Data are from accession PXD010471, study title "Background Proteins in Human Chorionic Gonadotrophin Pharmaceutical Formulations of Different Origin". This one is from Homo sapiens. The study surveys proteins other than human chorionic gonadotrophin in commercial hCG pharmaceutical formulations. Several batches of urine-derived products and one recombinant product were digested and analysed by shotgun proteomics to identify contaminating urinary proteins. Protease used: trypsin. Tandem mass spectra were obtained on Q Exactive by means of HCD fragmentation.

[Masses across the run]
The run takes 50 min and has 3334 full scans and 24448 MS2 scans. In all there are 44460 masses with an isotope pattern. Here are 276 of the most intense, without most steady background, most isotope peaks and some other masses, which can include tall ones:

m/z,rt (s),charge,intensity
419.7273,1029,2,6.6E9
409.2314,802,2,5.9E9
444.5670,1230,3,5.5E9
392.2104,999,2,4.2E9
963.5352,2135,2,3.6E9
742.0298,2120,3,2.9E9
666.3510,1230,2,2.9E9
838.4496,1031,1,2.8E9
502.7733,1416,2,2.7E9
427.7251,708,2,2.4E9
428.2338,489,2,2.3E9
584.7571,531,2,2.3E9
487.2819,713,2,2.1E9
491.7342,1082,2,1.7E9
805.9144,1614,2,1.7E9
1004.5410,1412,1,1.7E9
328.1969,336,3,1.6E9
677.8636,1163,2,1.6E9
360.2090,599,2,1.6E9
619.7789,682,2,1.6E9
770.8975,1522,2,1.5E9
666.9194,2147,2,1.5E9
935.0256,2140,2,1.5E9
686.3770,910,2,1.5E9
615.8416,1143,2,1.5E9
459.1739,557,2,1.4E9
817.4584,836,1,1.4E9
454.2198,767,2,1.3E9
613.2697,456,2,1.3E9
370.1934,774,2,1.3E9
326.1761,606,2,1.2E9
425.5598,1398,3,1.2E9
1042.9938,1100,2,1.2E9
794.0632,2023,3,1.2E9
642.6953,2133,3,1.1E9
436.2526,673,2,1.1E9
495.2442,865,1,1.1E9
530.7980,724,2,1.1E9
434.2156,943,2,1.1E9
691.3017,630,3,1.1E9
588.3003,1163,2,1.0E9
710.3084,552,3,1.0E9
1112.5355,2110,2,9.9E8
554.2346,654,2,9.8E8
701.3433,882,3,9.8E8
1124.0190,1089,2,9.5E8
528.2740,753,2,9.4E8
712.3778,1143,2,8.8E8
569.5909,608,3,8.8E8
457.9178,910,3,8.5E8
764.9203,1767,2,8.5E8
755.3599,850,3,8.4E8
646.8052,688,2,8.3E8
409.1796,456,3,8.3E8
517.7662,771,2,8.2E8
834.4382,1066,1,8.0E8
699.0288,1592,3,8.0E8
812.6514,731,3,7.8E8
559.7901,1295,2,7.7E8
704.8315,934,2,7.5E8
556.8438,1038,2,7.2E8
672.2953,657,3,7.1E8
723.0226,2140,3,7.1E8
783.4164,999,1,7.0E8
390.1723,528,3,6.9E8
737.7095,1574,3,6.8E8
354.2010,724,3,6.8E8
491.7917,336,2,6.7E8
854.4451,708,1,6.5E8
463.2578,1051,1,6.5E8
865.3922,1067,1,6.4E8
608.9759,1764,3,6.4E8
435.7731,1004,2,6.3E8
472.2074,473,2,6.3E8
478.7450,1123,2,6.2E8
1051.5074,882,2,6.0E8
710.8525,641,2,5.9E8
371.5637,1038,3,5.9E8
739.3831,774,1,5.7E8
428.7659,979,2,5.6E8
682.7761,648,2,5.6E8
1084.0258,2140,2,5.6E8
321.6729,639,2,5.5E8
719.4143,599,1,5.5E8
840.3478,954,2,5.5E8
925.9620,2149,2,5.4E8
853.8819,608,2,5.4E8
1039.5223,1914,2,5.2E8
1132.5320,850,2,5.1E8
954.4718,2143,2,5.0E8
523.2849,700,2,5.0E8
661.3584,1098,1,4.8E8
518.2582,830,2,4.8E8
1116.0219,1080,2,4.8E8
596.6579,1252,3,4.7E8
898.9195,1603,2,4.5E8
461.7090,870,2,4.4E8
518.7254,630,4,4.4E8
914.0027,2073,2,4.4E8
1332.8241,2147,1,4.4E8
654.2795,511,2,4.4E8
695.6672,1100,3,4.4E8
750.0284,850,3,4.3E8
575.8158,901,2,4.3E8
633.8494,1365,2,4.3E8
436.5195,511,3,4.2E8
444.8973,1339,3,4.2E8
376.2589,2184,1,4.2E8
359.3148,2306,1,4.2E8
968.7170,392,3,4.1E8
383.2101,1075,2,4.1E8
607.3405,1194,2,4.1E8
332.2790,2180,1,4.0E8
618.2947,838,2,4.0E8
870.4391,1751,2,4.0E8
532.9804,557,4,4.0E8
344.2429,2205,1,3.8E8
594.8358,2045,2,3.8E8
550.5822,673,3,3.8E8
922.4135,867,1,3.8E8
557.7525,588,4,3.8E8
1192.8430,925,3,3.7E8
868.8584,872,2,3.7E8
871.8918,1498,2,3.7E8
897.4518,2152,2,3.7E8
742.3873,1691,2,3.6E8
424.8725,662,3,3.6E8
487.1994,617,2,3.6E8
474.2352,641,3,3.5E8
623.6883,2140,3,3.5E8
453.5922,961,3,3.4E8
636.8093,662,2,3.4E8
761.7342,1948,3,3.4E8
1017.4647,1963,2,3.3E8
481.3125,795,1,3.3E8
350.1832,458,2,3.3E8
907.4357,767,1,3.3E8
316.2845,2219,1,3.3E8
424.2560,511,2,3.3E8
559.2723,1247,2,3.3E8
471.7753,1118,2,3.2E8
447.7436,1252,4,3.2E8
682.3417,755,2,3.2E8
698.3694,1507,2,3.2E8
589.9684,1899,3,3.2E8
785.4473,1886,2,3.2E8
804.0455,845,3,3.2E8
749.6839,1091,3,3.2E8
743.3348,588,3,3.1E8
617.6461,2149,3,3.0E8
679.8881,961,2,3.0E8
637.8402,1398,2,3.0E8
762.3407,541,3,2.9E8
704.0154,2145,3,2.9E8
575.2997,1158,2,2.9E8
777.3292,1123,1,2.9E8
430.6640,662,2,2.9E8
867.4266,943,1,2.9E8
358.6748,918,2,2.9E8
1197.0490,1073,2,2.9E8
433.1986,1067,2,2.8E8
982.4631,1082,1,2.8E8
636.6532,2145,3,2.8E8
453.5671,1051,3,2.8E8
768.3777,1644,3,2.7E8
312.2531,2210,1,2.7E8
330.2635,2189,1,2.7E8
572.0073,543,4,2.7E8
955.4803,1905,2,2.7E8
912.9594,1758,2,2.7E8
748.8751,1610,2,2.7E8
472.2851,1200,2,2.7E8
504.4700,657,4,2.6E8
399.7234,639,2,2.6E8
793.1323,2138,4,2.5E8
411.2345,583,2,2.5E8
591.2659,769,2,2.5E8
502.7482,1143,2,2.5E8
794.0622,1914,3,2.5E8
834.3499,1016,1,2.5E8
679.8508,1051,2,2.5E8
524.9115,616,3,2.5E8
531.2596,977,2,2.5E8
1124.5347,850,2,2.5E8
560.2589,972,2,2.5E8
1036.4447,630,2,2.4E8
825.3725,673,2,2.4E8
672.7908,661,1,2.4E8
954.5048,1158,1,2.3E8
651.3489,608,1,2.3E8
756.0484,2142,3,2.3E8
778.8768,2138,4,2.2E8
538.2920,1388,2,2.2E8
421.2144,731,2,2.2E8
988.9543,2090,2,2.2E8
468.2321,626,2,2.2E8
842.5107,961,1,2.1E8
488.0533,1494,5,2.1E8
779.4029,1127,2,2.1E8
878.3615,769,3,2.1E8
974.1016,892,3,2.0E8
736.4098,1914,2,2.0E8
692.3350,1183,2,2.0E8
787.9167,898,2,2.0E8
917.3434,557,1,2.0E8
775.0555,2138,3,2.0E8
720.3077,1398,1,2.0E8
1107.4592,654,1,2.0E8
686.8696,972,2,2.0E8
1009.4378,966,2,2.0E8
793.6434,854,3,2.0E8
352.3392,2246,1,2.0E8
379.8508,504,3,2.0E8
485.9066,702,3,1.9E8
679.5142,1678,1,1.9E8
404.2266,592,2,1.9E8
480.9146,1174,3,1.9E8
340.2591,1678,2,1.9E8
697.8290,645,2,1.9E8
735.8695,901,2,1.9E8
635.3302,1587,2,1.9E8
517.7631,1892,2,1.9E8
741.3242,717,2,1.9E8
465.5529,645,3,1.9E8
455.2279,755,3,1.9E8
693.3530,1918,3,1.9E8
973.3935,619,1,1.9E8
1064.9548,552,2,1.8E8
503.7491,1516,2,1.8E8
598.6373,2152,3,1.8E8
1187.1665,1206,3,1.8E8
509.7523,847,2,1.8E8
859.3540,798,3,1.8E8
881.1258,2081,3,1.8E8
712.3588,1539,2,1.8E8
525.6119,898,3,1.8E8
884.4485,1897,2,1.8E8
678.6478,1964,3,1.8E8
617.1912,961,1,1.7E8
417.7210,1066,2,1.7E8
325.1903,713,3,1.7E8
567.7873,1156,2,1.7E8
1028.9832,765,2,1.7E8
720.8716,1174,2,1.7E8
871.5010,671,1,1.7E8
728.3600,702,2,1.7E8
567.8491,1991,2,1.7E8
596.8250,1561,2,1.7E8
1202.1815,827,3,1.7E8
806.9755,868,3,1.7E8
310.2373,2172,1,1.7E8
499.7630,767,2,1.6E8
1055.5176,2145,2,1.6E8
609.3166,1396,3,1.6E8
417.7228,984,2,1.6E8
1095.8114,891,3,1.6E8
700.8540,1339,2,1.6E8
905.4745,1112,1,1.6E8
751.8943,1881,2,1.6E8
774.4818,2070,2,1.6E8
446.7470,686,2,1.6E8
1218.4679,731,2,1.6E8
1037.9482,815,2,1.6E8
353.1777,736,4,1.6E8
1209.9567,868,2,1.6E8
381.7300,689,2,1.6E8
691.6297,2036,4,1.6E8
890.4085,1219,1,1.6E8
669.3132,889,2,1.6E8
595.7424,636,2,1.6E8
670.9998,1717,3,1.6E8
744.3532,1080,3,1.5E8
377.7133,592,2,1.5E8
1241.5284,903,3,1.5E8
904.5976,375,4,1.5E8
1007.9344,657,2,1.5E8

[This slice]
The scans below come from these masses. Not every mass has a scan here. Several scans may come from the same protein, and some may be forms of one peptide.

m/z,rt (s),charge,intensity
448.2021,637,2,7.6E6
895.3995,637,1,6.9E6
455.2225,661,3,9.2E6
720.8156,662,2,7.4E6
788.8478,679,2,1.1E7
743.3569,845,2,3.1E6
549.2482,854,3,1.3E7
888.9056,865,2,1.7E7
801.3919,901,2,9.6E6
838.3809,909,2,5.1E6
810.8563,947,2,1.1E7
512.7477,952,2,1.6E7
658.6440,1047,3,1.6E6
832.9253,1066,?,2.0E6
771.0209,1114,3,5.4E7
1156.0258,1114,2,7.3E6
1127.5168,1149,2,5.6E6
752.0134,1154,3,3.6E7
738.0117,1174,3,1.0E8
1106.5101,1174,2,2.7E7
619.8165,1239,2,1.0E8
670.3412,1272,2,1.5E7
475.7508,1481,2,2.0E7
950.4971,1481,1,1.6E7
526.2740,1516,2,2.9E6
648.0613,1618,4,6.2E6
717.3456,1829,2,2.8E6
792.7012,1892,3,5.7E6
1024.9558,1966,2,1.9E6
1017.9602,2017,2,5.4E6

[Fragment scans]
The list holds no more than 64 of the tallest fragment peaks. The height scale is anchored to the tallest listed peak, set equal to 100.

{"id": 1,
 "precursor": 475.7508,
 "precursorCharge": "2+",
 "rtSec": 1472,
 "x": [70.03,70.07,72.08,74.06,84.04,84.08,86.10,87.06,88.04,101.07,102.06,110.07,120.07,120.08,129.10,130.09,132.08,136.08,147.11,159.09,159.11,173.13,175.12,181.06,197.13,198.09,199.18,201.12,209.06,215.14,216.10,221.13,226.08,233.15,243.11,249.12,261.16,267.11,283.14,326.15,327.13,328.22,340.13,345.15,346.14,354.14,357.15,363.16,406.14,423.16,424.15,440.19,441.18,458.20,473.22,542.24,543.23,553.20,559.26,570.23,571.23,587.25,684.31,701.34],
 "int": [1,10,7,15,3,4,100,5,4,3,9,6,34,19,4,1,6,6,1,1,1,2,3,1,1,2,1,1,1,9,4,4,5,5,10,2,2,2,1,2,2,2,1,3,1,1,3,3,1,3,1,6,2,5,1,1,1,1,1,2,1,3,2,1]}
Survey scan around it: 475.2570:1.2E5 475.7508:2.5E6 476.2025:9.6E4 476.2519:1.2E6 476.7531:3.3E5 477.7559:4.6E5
Peptide call: NQNTFLLT
Confidence: 0.98
Source protein: Non-secretory ribonuclease (RNASE2, P10153)
Peaks accounted for:
74.06: immonium T
84.04: immonium Q-NH3
86.10: immonium L/I
87.06: a1
101.07: immonium Q
102.06: y1-H2O
120.07: y1
120.08: immonium F
198.09: int. NT-H2O
215.14: y2-H2O
216.10: int. NT
221.13: int. TF-CO
226.08: b2-NH3
233.15: y2
243.11: b2
249.12: int. TF
261.16: int. FL
328.22: y3-H2O
340.13: b3-NH3
345.15: int. NTF-H2O
357.15: b3
363.16: int. NTF
440.19: b4-H2O
441.18: b4-NH3
458.20: b4
587.25: b5-H2O
701.34: b6-NH3

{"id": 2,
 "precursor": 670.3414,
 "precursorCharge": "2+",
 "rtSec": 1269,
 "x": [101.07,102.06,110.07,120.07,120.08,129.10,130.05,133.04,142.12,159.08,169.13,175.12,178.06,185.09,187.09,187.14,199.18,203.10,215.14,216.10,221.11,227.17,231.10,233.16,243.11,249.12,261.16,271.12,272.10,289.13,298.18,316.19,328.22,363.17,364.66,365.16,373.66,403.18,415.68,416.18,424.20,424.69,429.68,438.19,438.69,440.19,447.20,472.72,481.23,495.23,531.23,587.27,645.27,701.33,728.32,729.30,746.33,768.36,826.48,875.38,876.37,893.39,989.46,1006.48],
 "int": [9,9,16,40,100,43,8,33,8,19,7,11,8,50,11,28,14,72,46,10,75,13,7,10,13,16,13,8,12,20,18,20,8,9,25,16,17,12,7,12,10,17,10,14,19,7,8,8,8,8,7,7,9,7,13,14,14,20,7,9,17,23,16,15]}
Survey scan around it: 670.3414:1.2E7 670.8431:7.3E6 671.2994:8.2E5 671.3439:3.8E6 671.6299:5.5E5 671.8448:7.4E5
Peptide call: C[Carbamidomethyl]KNQNTFLLTT
Confidence: 0.99
Source protein: Non-secretory ribonuclease (RNASE2, P10153)
Peaks accounted for:
101.07: immonium Q
102.06: y1-H2O
120.07: y1
120.08: immonium F
133.04: a1
187.14: int. LT-CO
199.18: int. LL-CO
203.10: y2-H2O
215.14: int. LT
216.10: int. NT
221.11: y2
227.17: int. LL
233.16: int. FL-CO
243.11: int. NQ
249.12: int. TF
261.16: int. FL
271.12: b2-H2O
272.10: b2-NH3
289.13: b2
316.19: y3-H2O
328.22: int. LLT
363.17: int. NTF
364.66: b6-H2O 2+
365.16: b6-NH3 2+
373.66: b6 2+
403.18: b3
438.19: b7-H2O 2+
438.69: b7-NH3 2+
447.20: b7 2+
495.23: b8-NH3 2+
531.23: b4
645.27: b5
728.32: b6-H2O
729.30: b6-NH3
746.33: b6
875.38: b7-H2O
876.37: b7-NH3
893.39: b7
989.46: b8-NH3
1006.48: b8

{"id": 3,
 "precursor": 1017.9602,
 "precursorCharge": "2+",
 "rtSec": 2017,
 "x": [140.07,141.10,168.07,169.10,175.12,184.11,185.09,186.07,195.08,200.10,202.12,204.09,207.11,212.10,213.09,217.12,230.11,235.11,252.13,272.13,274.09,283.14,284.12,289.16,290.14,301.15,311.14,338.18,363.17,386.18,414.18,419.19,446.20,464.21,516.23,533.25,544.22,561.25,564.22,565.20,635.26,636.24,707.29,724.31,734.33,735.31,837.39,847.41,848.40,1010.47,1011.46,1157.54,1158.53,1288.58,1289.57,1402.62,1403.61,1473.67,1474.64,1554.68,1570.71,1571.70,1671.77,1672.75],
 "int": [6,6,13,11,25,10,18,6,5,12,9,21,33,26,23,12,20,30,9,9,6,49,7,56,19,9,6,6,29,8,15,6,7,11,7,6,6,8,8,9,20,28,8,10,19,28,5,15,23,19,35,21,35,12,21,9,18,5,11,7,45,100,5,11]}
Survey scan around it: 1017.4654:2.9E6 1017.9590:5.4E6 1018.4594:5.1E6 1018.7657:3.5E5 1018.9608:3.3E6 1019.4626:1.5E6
Peptide call: YAQTPAN[Deamidated]MFYIVAC[Carbamidomethyl]DNR
Confidence: 0.30
Alternatives: YAQTPANMFYIVAC[Carbamidomethyl]DN[Deamidated]R - 0.20
Source protein: Non-secretory ribonuclease (RNASE2, P10153), if the peptide is right
Peaks accounted for (best match):
141.10: int. PA-CO
169.10: int. PA
175.12: y1
200.10: int. AQ
202.12: int. QT-CO
207.11: a2
212.10: int. QT-H2O
230.11: int. QT
235.11: b2
272.13: y2-NH3
283.14: int. AQT-H2O
284.12: int. PAN[Deamidated]
289.16: y2
301.15: int. AQT
363.17: b3
446.20: b4-H2O
464.21: b4
564.22: y4
635.26: y5
734.33: y6
847.41: y7
1010.47: y8
1157.54: y9
1288.58: y10
1403.61: y11
1474.64: y12
1554.68: y13-NH3
1571.70: y13
1672.75: y14

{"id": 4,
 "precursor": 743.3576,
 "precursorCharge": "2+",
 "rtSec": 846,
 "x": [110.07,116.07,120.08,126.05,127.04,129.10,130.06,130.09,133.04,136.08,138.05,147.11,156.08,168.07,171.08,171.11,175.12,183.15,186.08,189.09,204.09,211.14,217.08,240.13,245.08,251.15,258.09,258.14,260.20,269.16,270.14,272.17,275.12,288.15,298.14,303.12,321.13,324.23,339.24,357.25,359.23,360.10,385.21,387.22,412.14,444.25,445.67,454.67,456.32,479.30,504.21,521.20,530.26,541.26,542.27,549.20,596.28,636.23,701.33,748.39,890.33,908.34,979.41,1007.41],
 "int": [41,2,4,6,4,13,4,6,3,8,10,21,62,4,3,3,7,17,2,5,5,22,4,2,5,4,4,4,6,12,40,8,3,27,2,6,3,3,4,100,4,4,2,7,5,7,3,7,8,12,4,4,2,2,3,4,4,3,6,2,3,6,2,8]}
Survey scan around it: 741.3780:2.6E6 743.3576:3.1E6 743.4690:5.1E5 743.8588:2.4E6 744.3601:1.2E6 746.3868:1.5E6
Peptide call: NC[Carbamidomethyl]HHSGSQVPLIH
Confidence: 0.99
Source protein: Non-secretory ribonuclease (RNASE2, P10153)
Peaks accounted for:
110.07: immonium H
133.04: immonium C(cam)
156.08: y1
251.15: y2-H2O
269.16: y2
324.23: int. PLI
412.14: b3
445.67: b8-H2O 2+
454.67: b8 2+
479.30: y4
504.21: b9 2+
521.20: a4
549.20: b4
636.23: b5
890.33: b8-H2O
908.34: b8
979.41: a9
1007.41: b9

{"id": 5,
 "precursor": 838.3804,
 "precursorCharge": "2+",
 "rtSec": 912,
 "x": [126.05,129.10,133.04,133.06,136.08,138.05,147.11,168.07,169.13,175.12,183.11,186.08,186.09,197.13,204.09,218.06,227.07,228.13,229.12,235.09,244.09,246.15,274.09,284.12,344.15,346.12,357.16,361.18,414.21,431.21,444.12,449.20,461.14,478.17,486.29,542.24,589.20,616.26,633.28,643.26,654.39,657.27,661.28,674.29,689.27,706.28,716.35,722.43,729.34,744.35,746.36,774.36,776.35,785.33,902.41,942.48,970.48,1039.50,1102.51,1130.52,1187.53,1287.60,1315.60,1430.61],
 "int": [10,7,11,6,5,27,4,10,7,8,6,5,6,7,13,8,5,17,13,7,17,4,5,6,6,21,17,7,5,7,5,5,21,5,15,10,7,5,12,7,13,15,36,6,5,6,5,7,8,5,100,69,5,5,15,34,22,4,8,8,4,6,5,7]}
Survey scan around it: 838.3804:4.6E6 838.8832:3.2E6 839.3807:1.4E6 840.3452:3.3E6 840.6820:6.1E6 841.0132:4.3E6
Peptide call: RQEC[Carbamidomethyl]SIPVC[Carbamidomethyl]GQDQV
Confidence: 0.99
Source protein: Prothrombin (F2, P00734)
Peaks accounted for:
133.04: immonium C(cam)
228.13: y2-H2O
229.12: y2-NH3
246.15: y2
344.15: y3-NH3
346.12: int. C[Carbamidomethyl]GQ
357.16: int. PVC[Carbamidomethyl]
361.18: y3
414.21: b3
461.14: int. C[Carbamidomethyl]GQD
542.24: int. PVC[Carbamidomethyl]GQ
633.28: a5
643.26: b5-H2O
657.27: int. PVC[Carbamidomethyl]GQD
661.28: b5
689.27: y6-NH3
706.28: y6
746.36: a6
774.36: b6
902.41: y8
942.48: a8
970.48: b8
1102.51: y10
1130.52: b9
1187.53: b10
1287.60: a11
1315.60: b11
1430.61: b12

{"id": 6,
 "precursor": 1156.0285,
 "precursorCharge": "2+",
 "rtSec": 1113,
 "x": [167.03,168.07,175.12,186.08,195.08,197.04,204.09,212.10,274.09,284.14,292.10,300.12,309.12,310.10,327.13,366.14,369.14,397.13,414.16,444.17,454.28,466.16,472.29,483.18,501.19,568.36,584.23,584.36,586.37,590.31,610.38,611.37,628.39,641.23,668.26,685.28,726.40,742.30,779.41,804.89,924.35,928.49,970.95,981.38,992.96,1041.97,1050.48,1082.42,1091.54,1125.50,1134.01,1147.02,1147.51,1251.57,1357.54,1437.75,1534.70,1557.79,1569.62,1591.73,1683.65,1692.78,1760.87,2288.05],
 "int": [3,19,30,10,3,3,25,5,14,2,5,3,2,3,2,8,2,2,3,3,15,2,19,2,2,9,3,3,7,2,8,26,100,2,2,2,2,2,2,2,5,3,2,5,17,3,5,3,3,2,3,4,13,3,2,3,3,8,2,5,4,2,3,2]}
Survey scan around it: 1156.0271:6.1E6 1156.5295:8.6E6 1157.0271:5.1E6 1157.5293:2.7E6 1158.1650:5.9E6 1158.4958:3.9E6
Peptide call: NPDSSTTGPWC[Carbamidomethyl]YTTDPTVRR
Confidence: 0.90
Source protein: Prothrombin (F2, P00734)
Peaks accounted for:
175.12: y1
195.08: b2-NH3
212.10: b2
284.14: int. PW
300.12: int. PDS
309.12: b3-H2O
310.10: b3-NH3
327.13: b3
397.13: b4-NH3
414.16: b4
444.17: int. PWC[Carbamidomethyl]
454.28: int. PTVR
483.18: b5-H2O
501.19: b5
584.23: b6-H2O
610.38: y5-H2O
611.37: y5-NH3
628.39: y5
685.28: b7-H2O
726.40: y6-NH3
742.30: b8-H2O
804.89: y13 2+
928.49: y8-NH3
992.96: y17 2+
1041.97: y18-NH3 2+
1050.48: y18 2+
1091.54: y9-NH3
1147.02: precursor-H2O 2+
1147.51: precursor-NH3 2+
1251.57: y10-NH3
1534.70: y12-NH3
1591.73: y13-NH3
1683.65: b15
1692.78: y14-NH3

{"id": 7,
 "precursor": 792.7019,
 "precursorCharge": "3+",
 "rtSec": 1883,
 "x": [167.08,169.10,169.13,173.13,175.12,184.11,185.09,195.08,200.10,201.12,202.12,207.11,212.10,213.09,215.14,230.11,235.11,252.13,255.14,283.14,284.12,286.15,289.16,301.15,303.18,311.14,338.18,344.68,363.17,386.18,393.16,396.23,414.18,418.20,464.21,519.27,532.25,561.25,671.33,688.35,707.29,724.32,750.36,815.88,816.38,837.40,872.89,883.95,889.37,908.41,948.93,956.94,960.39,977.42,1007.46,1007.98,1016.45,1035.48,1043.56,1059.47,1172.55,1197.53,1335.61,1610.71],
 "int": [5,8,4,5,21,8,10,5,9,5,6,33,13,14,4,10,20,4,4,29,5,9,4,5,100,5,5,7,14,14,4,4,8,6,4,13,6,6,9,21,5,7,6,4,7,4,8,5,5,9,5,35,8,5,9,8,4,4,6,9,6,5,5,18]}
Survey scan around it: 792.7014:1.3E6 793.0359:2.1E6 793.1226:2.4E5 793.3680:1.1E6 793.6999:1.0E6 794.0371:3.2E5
Peptide call: YAQTPANMFYIVACDNRDQR
Confidence: 0.99
Source protein: Non-secretory ribonuclease (RNASE2, P10153)
Peaks accounted for:
169.10: int. PA
175.12: y1
200.10: int. AQ
202.12: int. QT-CO
207.11: a2
212.10: int. QT-H2O
230.11: int. QT
235.11: b2
283.14: int. PAN
286.15: y2-NH3
301.15: int. AQT
303.18: y2
311.14: int. FY
344.68: y5 2+
363.17: b3
393.16: int. NMF
414.18: int. PANM
418.20: y3
464.21: b4
561.25: int. PANMF
671.33: y5-NH3
688.35: y5
750.36: y12 2+
815.88: y13 2+
816.38: y13 2+ iso1
872.89: y14 2+
908.41: y15 2+
956.94: y16 2+
960.39: y8-NH3
977.42: y8
1007.46: y17 2+
1059.47: y9-NH3
1172.55: y10-NH3
1335.61: y11-NH3

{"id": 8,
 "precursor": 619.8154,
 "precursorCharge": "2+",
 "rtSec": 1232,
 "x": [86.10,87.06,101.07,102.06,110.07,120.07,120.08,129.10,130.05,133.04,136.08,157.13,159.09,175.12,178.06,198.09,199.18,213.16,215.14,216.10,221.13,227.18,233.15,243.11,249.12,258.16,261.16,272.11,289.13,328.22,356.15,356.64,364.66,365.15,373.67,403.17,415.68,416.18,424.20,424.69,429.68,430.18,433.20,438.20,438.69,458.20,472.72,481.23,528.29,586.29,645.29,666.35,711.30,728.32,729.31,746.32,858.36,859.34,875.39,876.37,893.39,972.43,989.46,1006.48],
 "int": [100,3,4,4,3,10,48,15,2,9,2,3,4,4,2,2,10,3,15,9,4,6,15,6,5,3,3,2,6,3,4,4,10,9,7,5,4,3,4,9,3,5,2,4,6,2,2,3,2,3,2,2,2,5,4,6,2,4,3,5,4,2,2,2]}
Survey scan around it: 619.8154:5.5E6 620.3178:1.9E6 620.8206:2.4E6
Against scan 2, this peptide measures about 101.05 Da lighter. Recurring here: that scan's b2, b3, b5, b6, b6 2+, b7, b8 and y1.
Peptide call: C[Carbamidomethyl]KNQNTFLLT
Confidence: 0.99
Source protein: Non-secretory ribonuclease (RNASE2, P10153)
Peaks accounted for:
86.10: immonium L/I
87.06: immonium N
101.07: immonium Q
102.06: y1-H2O
120.07: y1
120.08: immonium F
133.04: a1
198.09: int. NT-H2O
199.18: int. LL-CO
215.14: y2-H2O
216.10: int. NT
221.13: int. TF-CO
227.18: int. LL
233.15: y2
243.11: int. NQ
249.12: int. TF
261.16: int. FL
272.11: b2-NH3
289.13: b2
328.22: y3-H2O
364.66: b6-H2O 2+
365.15: b6-NH3 2+
373.67: b6 2+
403.17: b3
438.20: b7-H2O 2+
438.69: b7-NH3 2+
458.20: int. NQNT
645.29: b5
728.32: b6-H2O
729.31: b6-NH3
746.32: b6
875.39: b7-H2O
876.37: b7-NH3
893.39: b7
989.46: b8-NH3
1006.48: b8

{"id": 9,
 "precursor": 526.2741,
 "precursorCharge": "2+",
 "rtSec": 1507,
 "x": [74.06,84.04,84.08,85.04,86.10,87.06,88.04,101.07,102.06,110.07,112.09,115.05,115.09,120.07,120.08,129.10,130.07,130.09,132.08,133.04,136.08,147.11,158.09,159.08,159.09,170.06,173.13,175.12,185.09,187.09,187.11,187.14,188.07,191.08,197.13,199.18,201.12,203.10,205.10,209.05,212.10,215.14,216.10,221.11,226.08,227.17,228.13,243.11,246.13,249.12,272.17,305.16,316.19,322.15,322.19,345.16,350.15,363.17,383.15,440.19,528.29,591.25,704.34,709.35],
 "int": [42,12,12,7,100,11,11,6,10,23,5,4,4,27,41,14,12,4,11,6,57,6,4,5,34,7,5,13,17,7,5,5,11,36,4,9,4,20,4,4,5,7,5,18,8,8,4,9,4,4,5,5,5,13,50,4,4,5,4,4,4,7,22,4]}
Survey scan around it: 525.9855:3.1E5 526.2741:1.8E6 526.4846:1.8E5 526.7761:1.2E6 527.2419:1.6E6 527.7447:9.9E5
Peptide call: NQNTFLLTT
Confidence: 0.35
Source protein: Non-secretory ribonuclease (RNASE2, P10153), if the peptide is right
Peaks accounted for:
74.06: immonium T
84.04: immonium Q-NH3
86.10: immonium L/I
87.06: a1
101.07: immonium Q
102.06: y1-H2O
120.07: y1
120.08: immonium F
203.10: y2-H2O
221.11: y2
226.08: b2-NH3
243.11: b2
316.19: y3-H2O
345.16: int. NTF-H2O
363.17: int. NTF
440.19: b4-H2O

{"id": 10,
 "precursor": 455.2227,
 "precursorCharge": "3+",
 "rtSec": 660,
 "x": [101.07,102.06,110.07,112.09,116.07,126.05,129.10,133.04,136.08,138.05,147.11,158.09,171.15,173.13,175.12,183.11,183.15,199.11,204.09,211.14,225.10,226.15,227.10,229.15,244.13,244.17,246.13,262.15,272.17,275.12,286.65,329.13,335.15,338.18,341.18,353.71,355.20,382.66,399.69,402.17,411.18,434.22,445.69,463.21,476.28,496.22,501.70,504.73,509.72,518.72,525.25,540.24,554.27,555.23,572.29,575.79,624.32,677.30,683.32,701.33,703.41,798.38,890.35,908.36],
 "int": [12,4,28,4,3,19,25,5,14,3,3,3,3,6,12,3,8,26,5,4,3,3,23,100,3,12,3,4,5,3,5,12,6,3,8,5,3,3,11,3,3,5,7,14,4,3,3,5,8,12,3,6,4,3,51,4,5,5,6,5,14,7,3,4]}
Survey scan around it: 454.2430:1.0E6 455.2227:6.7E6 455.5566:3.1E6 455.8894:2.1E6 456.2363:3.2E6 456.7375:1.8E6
Peptide call: KNC[Carbamidomethyl]HHSGSQVPL
Confidence: 0.99
Source protein: Non-secretory ribonuclease (RNASE2, P10153)
Peaks accounted for:
101.07: immonium Q
110.07: immonium H
133.04: immonium C(cam)
211.14: y2-H2O
229.15: y2
382.66: b6 2+
402.17: b7-H2O 2+
411.18: b7 2+
445.69: b8-H2O 2+
509.72: b9-H2O 2+
518.72: b9 2+
540.24: b4
677.30: b5
908.36: b8

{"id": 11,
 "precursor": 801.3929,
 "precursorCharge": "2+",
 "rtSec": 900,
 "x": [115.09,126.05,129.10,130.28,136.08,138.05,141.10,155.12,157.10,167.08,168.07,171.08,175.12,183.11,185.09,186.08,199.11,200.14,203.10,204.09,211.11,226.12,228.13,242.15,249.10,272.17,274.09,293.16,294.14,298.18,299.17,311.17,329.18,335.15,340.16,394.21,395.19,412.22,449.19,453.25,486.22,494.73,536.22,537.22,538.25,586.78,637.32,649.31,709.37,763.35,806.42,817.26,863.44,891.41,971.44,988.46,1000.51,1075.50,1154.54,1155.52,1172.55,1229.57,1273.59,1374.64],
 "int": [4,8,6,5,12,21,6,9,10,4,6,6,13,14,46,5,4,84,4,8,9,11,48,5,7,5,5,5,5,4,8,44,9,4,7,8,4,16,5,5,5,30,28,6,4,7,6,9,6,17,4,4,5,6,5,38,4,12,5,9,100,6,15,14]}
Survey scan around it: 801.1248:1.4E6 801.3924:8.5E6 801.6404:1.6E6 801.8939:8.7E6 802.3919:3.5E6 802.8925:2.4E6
Peptide call: NLTTPSPQNISNC[Carbamidomethyl]R
Confidence: 0.99
Source protein: Non-secretory ribonuclease (RNASE2, P10153)
Peaks accounted for:
157.10: int. PS-CO
167.08: int. PS-H2O
175.12: y1
185.09: int. PS
199.11: int. TP
200.14: a2
203.10: int. TT
211.11: b2-NH3
226.12: int. PQ
228.13: b2
311.17: b3-H2O
329.18: b3
335.15: y2
340.16: int. PQN
412.22: b4-H2O
449.19: y3
453.25: int. PQNI
486.22: y8-NH3 2+
494.73: y8 2+
536.22: y4
538.25: y9 2+
586.78: y10 2+
649.31: y5
763.35: y6
891.41: y7
971.44: y8-NH3
988.46: y8
1075.50: y9
1154.54: y10-H2O
1155.52: y10-NH3
1172.55: y10
1273.59: y11
1374.64: y12

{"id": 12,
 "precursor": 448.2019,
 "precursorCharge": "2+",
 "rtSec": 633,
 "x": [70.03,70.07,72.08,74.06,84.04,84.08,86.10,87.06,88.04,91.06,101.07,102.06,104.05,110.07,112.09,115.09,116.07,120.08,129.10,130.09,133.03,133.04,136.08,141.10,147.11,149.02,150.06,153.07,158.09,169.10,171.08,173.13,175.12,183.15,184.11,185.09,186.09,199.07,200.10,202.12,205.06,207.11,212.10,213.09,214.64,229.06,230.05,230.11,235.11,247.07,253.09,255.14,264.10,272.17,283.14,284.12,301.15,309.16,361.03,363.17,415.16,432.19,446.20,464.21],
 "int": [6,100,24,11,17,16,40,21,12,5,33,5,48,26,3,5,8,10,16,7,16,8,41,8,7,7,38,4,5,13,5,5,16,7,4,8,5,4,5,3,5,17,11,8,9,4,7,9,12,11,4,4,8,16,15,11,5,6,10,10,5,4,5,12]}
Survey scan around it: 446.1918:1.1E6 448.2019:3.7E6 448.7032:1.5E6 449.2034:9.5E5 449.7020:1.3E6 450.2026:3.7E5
Against scan 7, the neutral mass is about 1480.69 Da lighter. Recurring here: that scan's b2, b3 and b4.
Peptide call: YAQTPANM
Confidence: 0.98
Source protein: Non-secretory ribonuclease (RNASE2, P10153)
Peaks accounted for:
70.07: immonium P
74.06: immonium T
84.04: immonium Q-NH3
87.06: immonium N
101.07: immonium Q
104.05: immonium M
136.08: immonium Y
150.06: y1
207.11: a2
235.11: b2
247.07: y2-NH3
264.10: y2
283.14: int. PAN
363.17: b3
415.16: y4-NH3
432.19: y4
446.20: b4-H2O
464.21: b4

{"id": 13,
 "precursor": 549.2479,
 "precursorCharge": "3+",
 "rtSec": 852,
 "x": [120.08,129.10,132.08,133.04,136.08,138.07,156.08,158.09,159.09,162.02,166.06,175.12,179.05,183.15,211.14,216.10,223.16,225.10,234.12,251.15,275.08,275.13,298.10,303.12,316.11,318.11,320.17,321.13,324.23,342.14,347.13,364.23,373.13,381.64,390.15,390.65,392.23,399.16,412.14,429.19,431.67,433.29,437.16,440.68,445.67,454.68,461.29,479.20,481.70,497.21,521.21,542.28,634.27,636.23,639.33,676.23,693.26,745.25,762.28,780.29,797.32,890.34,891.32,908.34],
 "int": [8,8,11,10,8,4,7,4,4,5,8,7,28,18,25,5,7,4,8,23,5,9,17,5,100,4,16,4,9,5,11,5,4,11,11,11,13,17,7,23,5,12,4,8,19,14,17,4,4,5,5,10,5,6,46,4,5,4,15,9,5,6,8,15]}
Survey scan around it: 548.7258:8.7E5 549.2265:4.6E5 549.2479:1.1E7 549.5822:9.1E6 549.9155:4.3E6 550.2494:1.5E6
Relative to scan 4, the neutral mass is about 160.02 Da heavier. Recurring here: that scan's b3, b5, b8 and b8 2+. Moved by the same mass: scan 4's y1 to 316.11 (y2 here), y2 to 429.19 (y3 here), y4 to 639.33 (y5 here).
Peptide call: NC[Carbamidomethyl]HHSGSQVPLIHC[Carbamidomethyl]
Confidence: 0.99
Source protein: Non-secretory ribonuclease (RNASE2, P10153)
Peaks accounted for:
133.04: immonium C(cam)
179.05: y1
183.15: int. PL-CO
211.14: int. PL
216.10: int. SQ
223.16: int. IH-CO
225.10: int. HS
251.15: int. IH
275.08: b2
275.13: int. HH
298.10: y2-H2O
316.11: y2
320.17: y5 2+
324.23: int. PLI
347.13: b6 2+
364.23: int. LIH
381.64: b7-H2O 2+
390.65: b7 2+
412.14: b3
429.19: y3
445.67: b8-H2O 2+
454.68: b8 2+
461.29: int. PLIH
542.28: y4
636.23: b5
639.33: y5
676.23: b6-NH3
693.26: b6
762.28: b7-H2O
780.29: b7
890.34: b8-H2O
891.32: b8-NH3
908.34: b8

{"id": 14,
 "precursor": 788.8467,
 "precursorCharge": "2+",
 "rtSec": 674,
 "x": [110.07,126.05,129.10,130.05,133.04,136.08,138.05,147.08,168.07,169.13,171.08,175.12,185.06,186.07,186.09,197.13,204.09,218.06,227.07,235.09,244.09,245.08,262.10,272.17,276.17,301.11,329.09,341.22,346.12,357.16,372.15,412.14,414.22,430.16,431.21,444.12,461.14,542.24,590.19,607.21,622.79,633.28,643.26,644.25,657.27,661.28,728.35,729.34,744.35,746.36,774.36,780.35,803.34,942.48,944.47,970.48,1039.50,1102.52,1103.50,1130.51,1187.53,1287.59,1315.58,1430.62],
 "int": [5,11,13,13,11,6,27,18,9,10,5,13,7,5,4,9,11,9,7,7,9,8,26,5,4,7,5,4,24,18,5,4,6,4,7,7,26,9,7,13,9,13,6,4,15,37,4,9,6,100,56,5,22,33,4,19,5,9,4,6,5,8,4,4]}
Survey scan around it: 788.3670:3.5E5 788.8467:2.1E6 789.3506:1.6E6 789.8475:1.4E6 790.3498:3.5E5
Against scan 5, this peptide measures about 99.07 Da lighter. Shared peaks include scan 5's b3, b5, b6, b8, b9, b10, b11 and b12. Moved by the same mass: scan 5's y2 to 147.08 (y1 here), y3 to 262.10 (y2 here), y6 to 607.21 (y5 here), y8 to 803.34 (y7 here).
Peptide call: RQEC[Carbamidomethyl]SIPVC[Carbamidomethyl]GQDQ
Confidence: 0.99
Source protein: Prothrombin (F2, P00734)
Peaks accounted for:
130.05: y1-NH3
133.04: immonium C(cam)
147.08: y1
244.09: y2-H2O
245.08: y2-NH3
262.10: y2
301.11: int. GQD
346.12: int. C[Carbamidomethyl]GQ
357.16: int. PVC[Carbamidomethyl]
372.15: y3-H2O
414.22: b3
430.16: y4-NH3
461.14: int. C[Carbamidomethyl]GQD
542.24: int. PVC[Carbamidomethyl]GQ
590.19: y5-NH3
607.21: y5
633.28: a5
643.26: b5-H2O
644.25: b5-NH3
657.27: int. PVC[Carbamidomethyl]GQD
661.28: b5
746.36: a6
774.36: b6
803.34: y7
942.48: a8
970.48: b8
1102.52: a9
1130.51: b9
1187.53: b10
1287.59: a11
1315.58: b11
1430.62: b12

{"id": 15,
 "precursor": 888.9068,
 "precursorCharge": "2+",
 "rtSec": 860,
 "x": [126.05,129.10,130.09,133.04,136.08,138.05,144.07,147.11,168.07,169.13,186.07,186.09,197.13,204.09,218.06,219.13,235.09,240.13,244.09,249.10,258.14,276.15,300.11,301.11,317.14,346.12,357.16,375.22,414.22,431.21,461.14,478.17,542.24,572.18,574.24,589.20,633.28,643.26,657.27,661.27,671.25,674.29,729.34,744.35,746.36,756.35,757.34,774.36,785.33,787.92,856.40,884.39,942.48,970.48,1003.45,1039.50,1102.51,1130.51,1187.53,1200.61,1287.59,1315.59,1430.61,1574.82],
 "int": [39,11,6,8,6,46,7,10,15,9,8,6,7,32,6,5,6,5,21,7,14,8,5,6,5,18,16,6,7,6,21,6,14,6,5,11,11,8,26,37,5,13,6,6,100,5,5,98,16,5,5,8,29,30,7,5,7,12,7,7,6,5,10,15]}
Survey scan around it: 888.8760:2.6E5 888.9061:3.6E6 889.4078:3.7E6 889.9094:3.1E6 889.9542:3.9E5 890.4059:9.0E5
Compared with scan 5, the neutral mass is about 101.05 Da heavier. Recurring here: scan 5's b5, b6, b8, b9, b10, b11 and b12. Shifted by that mass: scan 5's y8 to 1003.45 (y9 here).
Peptide call: RQEC[Carbamidomethyl]SIPVC[Carbamidomethyl]GQDQVT
Confidence: 0.99
Source protein: Prothrombin (F2, P00734)
Peaks accounted for:
133.04: immonium C(cam)
219.13: y2
301.11: int. GQD
346.12: int. C[Carbamidomethyl]GQ
357.16: int. PVC[Carbamidomethyl]
461.14: int. C[Carbamidomethyl]GQD
542.24: int. PVC[Carbamidomethyl]GQ
574.24: b4
633.28: a5
643.26: b5-H2O
657.27: int. PVC[Carbamidomethyl]GQD
661.27: b5
746.36: a6
756.35: b6-H2O
774.36: b6
942.48: a8
970.48: b8
1003.45: y9
1102.51: a9
1130.51: b9
1187.53: b10
1287.59: a11
1315.59: b11
1430.61: b12

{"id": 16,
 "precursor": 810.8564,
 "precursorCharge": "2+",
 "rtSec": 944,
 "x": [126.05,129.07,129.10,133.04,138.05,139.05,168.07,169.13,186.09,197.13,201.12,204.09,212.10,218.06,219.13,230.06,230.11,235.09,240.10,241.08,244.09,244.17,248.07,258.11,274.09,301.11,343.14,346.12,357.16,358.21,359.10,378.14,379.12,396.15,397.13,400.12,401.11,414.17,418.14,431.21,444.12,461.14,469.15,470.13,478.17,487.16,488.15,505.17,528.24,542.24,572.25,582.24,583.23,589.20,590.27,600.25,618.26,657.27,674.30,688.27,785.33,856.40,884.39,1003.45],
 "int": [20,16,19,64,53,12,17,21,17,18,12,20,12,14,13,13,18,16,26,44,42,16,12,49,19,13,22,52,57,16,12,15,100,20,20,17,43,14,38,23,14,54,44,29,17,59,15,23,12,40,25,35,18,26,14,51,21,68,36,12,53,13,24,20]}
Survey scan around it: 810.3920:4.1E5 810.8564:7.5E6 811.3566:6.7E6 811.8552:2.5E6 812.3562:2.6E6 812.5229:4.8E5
Compared with scan 15, the neutral mass is about 156.10 Da lighter. Shared peaks include that scan's y2 and y9. Shifted by that mass: scan 15's b4 to 418.14 (b3 here), b5 to 505.17 (b4 here), b6 to 618.26 (b5 here).
Peptide call: QEC[Carbamidomethyl]SIPVC[Carbamidomethyl]GQDQVT
Confidence: 0.85
Source protein: Prothrombin (F2, P00734)
Peaks accounted for:
133.04: immonium C(cam)
201.12: y2-H2O
219.13: y2
230.11: a2
240.10: b2-H2O
241.08: b2-NH3
258.11: b2
301.11: int. GQD
346.12: int. C[Carbamidomethyl]GQ
357.16: int. PVC[Carbamidomethyl]
400.12: b3-H2O
401.11: b3-NH3
418.14: b3
461.14: int. C[Carbamidomethyl]GQD
487.16: b4-H2O
505.17: b4
542.24: int. PVC[Carbamidomethyl]GQ
590.27: y5
600.25: b5-H2O
618.26: b5
657.27: int. PVC[Carbamidomethyl]GQD
1003.45: y9

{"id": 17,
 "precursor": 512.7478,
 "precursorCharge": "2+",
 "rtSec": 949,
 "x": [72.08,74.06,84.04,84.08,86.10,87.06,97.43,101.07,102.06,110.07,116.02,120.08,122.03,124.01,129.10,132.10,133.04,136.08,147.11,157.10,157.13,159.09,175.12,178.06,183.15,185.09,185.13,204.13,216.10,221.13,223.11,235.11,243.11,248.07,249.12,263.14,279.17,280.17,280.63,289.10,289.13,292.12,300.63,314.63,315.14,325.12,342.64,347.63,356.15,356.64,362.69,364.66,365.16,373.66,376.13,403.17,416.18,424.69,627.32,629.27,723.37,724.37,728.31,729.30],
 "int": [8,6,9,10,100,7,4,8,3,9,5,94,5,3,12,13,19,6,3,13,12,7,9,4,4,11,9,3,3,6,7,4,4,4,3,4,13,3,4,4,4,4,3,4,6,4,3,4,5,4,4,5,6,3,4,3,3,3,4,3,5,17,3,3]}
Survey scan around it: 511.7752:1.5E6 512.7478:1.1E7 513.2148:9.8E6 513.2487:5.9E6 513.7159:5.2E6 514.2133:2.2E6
Peptide call: unknown

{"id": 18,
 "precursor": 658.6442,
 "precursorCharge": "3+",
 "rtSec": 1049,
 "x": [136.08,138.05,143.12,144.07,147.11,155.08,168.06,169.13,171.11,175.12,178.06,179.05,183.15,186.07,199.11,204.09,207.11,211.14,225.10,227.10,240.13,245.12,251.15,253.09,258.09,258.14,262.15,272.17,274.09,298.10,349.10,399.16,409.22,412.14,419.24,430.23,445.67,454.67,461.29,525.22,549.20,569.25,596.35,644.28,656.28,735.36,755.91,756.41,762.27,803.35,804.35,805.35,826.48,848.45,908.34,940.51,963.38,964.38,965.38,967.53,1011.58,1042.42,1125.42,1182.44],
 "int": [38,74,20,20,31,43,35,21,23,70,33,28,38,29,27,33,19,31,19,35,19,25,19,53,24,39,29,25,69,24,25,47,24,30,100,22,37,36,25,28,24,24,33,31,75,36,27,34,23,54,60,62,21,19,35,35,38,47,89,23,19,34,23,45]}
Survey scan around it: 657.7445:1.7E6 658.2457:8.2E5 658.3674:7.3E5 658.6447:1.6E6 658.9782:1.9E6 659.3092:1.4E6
Relative to scan 13, the neutral mass is about 328.19 Da heavier. Recurring here: that scan's b3, b8 and b8 2+. Moved by the same mass: that scan's y2 to 644.28 (y5 here).
Peptide call: NC[Carbamidomethyl]HHSGSQVPLIHC[Carbamidomethyl]NLT
Confidence: 0.70
Source protein: Non-secretory ribonuclease (RNASE2, P10153), if the peptide is right
Peaks accounted for:
412.14: b3
445.67: b8-H2O 2+
454.67: b8 2+
549.20: b4
644.28: y5
762.27: b7-H2O
805.35: b14-H2O 2+
908.34: b8

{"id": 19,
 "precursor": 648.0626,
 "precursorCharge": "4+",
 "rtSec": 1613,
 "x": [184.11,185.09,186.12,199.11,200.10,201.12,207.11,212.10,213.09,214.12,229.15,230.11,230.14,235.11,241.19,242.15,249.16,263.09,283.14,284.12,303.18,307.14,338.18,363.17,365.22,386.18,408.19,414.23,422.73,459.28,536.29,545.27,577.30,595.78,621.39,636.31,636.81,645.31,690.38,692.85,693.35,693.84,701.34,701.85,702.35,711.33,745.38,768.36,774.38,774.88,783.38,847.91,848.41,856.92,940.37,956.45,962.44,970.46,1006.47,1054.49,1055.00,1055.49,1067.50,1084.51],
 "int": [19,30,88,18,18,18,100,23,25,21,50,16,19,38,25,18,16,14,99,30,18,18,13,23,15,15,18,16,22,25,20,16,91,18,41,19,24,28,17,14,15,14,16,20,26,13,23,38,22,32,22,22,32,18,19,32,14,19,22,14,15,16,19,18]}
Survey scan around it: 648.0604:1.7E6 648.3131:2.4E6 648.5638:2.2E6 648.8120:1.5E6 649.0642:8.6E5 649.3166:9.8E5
Relative to scan 7, the neutral mass is about 213.14 Da heavier. Shared peaks include scan 7's b2 and b3. Shifted by that mass, divided by the ion's charge: that scan's y12 2+ to 856.92 (y13 2+ here).
Peptide call: YAQTPANMFYIVAC[Carbamidomethyl]DNRDQRR
Confidence: 0.90
Source protein: Non-secretory ribonuclease (RNASE2, P10153)
Peaks accounted for:
207.11: a2
230.14: y3 2+
235.11: b2
283.14: int. PAN
363.17: b3
422.73: y6 2+
459.28: y3
595.78: y9 2+
636.31: y10-H2O 2+
636.81: y10-NH3 2+
645.31: y10 2+
692.85: y11-H2O 2+
693.35: y11-NH3 2+
701.85: y11 2+
774.38: y12-H2O 2+
774.88: y12-NH3 2+
783.38: y12 2+
847.91: y13-H2O 2+
848.41: y13-NH3 2+
856.92: y13 2+
970.46: y15-H2O 2+
1006.47: y16-NH3 2+
1054.49: y17-H2O 2+
1055.00: y17-NH3 2+

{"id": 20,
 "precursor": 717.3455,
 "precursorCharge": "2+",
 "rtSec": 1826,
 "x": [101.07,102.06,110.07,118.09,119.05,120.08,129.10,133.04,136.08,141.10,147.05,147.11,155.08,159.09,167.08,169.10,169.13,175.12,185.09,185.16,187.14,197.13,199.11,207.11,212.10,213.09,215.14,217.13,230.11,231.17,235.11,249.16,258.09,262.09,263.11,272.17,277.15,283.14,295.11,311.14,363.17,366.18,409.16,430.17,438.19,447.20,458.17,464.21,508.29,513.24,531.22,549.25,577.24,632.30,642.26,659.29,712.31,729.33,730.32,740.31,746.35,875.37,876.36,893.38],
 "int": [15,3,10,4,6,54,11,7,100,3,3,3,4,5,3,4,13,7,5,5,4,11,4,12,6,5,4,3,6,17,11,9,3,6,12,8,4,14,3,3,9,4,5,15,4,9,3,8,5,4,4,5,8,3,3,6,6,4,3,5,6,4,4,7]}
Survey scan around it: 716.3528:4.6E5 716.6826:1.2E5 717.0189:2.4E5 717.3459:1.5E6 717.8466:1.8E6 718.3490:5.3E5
Against scan 12, this peptide measures about 538.29 Da heavier. The peaks in common include that scan's b2, b3 and b4.
Peptide call: YAQTPANM[Oxidation]FYIV
Confidence: 0.99
Source protein: Non-secretory ribonuclease (RNASE2, P10153)
Peaks accounted for:
101.07: immonium Q
118.09: y1
120.08: immonium F
136.08: immonium Y
141.10: int. PA-CO
169.10: int. PA
199.11: int. TP
207.11: a2
212.10: int. QT-H2O
230.11: int. QT
231.17: y2
235.11: b2
249.16: int. YI-CO
262.09: int. NM[Oxidation]
277.15: int. YI
283.14: int. PAN
295.11: int. M[Oxidation]F
311.14: int. FY
363.17: b3
409.16: int. NM[Oxidation]F
430.17: int. PANM[Oxidation]
458.17: int. M[Oxidation]FY
464.21: b4
577.24: int. PANM[Oxidation]F
632.30: b6
729.33: b7-NH3
746.35: b7
875.37: b8-H2O
876.36: b8-NH3
893.38: b8

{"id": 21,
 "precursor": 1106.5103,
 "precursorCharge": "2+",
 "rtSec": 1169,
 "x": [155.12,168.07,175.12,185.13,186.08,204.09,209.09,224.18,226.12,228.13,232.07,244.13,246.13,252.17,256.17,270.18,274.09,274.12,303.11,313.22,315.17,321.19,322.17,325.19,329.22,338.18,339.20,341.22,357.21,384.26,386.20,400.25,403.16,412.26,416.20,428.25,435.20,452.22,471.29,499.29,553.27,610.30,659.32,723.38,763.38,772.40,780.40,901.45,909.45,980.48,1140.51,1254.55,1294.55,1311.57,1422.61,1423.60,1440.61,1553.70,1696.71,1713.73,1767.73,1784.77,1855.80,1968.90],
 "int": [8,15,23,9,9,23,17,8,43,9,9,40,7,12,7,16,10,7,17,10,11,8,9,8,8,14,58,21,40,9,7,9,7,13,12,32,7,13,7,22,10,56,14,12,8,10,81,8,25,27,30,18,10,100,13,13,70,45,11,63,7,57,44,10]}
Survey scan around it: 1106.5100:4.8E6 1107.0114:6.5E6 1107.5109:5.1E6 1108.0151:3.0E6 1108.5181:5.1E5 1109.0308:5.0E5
Peptide call: DKLAAC[Carbamidomethyl]LEGNC[Carbamidomethyl]AEGLGTNYR
Confidence: 0.99
Source protein: Prothrombin (F2, P00734)
Peaks accounted for:
175.12: y1
185.13: int. LA
226.12: b2-H2O
228.13: int. GLG
232.07: int. AC[Carbamidomethyl]
244.13: b2
246.13: int. C[Carbamidomethyl]L-CO
256.17: int. LAA
274.12: int. C[Carbamidomethyl]L
303.11: int. AAC[Carbamidomethyl]
313.22: int. KLA
329.22: a3
338.18: y2
339.20: b3-H2O
357.21: b3
384.26: int. KLAA
386.20: int. LGTN
400.25: a4
403.16: int. C[Carbamidomethyl]LE
416.20: int. LAAC[Carbamidomethyl]
428.25: b4
435.20: y3-NH3
452.22: y3
471.29: a5
499.29: b5
553.27: y4
610.30: y5
659.32: b6
723.38: y6
763.38: y7-NH3
772.40: b7
780.40: y7
901.45: b8
909.45: y8
980.48: y9
1140.51: y10
1254.55: y11
1294.55: y12-NH3
1311.57: y12
1422.61: y13-H2O
1423.60: y13-NH3
1440.61: y13
1553.70: y14
1696.71: y15-NH3
1713.73: y15
1767.73: y16-NH3
1784.77: y16
1855.80: y17
1968.90: y18

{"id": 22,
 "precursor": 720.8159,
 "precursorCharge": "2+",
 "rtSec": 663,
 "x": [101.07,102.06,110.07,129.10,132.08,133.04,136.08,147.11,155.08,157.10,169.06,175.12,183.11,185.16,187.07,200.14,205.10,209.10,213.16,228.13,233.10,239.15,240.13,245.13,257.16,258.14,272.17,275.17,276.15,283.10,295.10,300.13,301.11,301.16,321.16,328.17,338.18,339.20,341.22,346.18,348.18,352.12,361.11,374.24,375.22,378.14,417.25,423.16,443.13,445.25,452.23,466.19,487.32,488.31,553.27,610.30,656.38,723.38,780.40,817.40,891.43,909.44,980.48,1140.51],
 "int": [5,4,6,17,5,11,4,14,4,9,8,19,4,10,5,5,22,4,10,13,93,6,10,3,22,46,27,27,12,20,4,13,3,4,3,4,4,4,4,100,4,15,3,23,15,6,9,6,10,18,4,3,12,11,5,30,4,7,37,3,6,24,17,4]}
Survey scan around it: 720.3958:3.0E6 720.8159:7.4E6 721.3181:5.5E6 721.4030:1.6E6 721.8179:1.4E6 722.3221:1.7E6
Relative to scan 21, this peptide measures about 771.39 Da lighter. Shared peaks include scan 21's y3, y4, y5, y6, y7, y8, y9 and y10.
Peptide call: EGNC[Carbamidomethyl]AEGLGTNYR
Confidence: 0.99
Source protein: Prothrombin (F2, P00734)
Peaks accounted for:
102.06: a1
133.04: immonium C(cam)
136.08: immonium Y
169.06: b2-H2O
175.12: y1
187.07: b2
228.13: int. GLG
283.10: b3-H2O
301.11: b3
321.16: y2-NH3
338.18: y2
443.13: b4-H2O
452.23: y3
553.27: y4
610.30: y5
723.38: y6
780.40: y7
891.43: y8-H2O
909.44: y8
980.48: y9
1140.51: y10

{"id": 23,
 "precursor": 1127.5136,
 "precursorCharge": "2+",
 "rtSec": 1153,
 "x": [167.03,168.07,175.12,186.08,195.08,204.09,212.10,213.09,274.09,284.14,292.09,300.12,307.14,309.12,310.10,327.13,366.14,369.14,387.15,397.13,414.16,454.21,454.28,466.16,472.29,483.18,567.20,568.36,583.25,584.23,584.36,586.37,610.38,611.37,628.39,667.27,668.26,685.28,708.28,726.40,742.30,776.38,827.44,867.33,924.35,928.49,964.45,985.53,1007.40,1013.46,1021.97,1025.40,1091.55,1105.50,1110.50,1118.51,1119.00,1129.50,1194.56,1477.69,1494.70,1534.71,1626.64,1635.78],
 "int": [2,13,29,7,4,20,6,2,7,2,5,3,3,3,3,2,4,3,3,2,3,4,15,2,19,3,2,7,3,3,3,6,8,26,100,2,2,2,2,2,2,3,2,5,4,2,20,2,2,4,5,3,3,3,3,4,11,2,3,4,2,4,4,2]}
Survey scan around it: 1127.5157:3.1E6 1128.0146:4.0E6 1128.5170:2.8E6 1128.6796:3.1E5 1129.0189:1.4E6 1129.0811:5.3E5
Compared with scan 6, this peptide measures about 57.03 Da lighter. The peaks in common include scan 6's b2, b3, b4, y1 and y5. Moved by the same mass, divided by the ion's charge: that scan's b15 to 1626.64, y13 2+ to 776.38, y17 2+ to 964.45, y18 2+ to 1021.97.
Peptide call: NPDSSTTGPWCYTTDPTVRR
Confidence: 0.90
Source protein: Prothrombin (F2, P00734)
Peaks accounted for:
175.12: y1
195.08: b2-NH3
212.10: b2
213.09: int. PD
284.14: int. PW
300.12: int. PDS
309.12: b3-H2O
310.10: b3-NH3
327.13: b3
387.15: int. PWC
397.13: b4-NH3
414.16: b4
454.28: int. PTVR
483.18: b5-H2O
584.23: b6-H2O
610.38: y5-H2O
611.37: y5-NH3
628.39: y5
685.28: b7-H2O
726.40: y6-NH3
742.30: b8-H2O
776.38: y13 2+
827.44: y7-NH3
928.49: y8-NH3
964.45: y17 2+
1013.46: y18-NH3 2+
1021.97: y18 2+
1091.55: y9-NH3
1118.51: precursor-H2O 2+
1119.00: precursor-NH3 2+
1194.56: y10-NH3
1477.69: y12-NH3
1494.70: y12
1534.71: y13-NH3
1626.64: b15
1635.78: y14-NH3

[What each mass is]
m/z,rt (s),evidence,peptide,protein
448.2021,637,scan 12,YAQTPANM,RNASE2
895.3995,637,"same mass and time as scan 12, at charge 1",YAQTPANM,RNASE2
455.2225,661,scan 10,KNC[Carbamidomethyl]HHSGSQVPL,RNASE2
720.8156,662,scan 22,EGNC[Carbamidomethyl]AEGLGTNYR,F2
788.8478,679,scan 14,RQEC[Carbamidomethyl]SIPVC[Carbamidomethyl]GQDQ,F2
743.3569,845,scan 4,NC[Carbamidomethyl]HHSGSQVPLIH,RNASE2
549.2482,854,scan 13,NC[Carbamidomethyl]HHSGSQVPLIHC[Carbamidomethyl],RNASE2
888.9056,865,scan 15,RQEC[Carbamidomethyl]SIPVC[Carbamidomethyl]GQDQVT,F2
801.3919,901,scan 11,NLTTPSPQNISNC[Carbamidomethyl]R,RNASE2
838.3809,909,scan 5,RQEC[Carbamidomethyl]SIPVC[Carbamidomethyl]GQDQV,F2
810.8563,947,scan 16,QEC[Carbamidomethyl]SIPVC[Carbamidomethyl]GQDQVT,F2
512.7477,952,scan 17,no label,-
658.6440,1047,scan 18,NC[Carbamidomethyl]HHSGSQVPLIHC[Carbamidomethyl]NLT (uncertain),"RNASE2, if the peptide is right"
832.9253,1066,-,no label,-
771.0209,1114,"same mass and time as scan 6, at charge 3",NPDSSTTGPWC[Carbamidomethyl]YTTDPTVRR,F2
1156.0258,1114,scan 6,NPDSSTTGPWC[Carbamidomethyl]YTTDPTVRR,F2
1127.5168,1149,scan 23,NPDSSTTGPWCYTTDPTVRR,F2
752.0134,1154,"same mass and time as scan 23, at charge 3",NPDSSTTGPWCYTTDPTVRR,F2
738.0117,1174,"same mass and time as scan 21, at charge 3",DKLAAC[Carbamidomethyl]LEGNC[Carbamidomethyl]AEGLGTNYR,F2
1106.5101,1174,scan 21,DKLAAC[Carbamidomethyl]LEGNC[Carbamidomethyl]AEGLGTNYR,F2
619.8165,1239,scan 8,C[Carbamidomethyl]KNQNTFLLT,RNASE2
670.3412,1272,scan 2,C[Carbamidomethyl]KNQNTFLLTT,RNASE2
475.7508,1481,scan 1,NQNTFLLT,RNASE2
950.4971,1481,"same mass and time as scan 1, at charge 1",NQNTFLLT,RNASE2
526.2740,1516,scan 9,NQNTFLLTT (only a guess),"RNASE2, if the peptide is right"
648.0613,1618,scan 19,YAQTPANMFYIVAC[Carbamidomethyl]DNRDQRR,RNASE2
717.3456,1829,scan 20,YAQTPANM[Oxidation]FYIV,RNASE2
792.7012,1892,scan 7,YAQTPANMFYIVACDNRDQR,RNASE2
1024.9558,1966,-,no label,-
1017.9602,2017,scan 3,YAQTPAN[Deamidated]MFYIVAC[Carbamidomethyl]DNR (only a guess),"RNASE2, if the peptide is right"

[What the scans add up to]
- Scans 1, 2, 4, 7, 8, 10, 11, 12, 13, 19 and 20: 11 peptides of Non-secretory ribonuclease (RNASE2, P10153). These scans cover residues 64-74 and 96-145 of its 161 residues. Scans 3, 9 and 18 may belong here too.
- Scans 5, 6, 14, 15, 16, 21, 22 and 23: 7 peptides of Prothrombin (F2, P00734). These scans cover residues 98-117 and 159-192 of its 622 residues.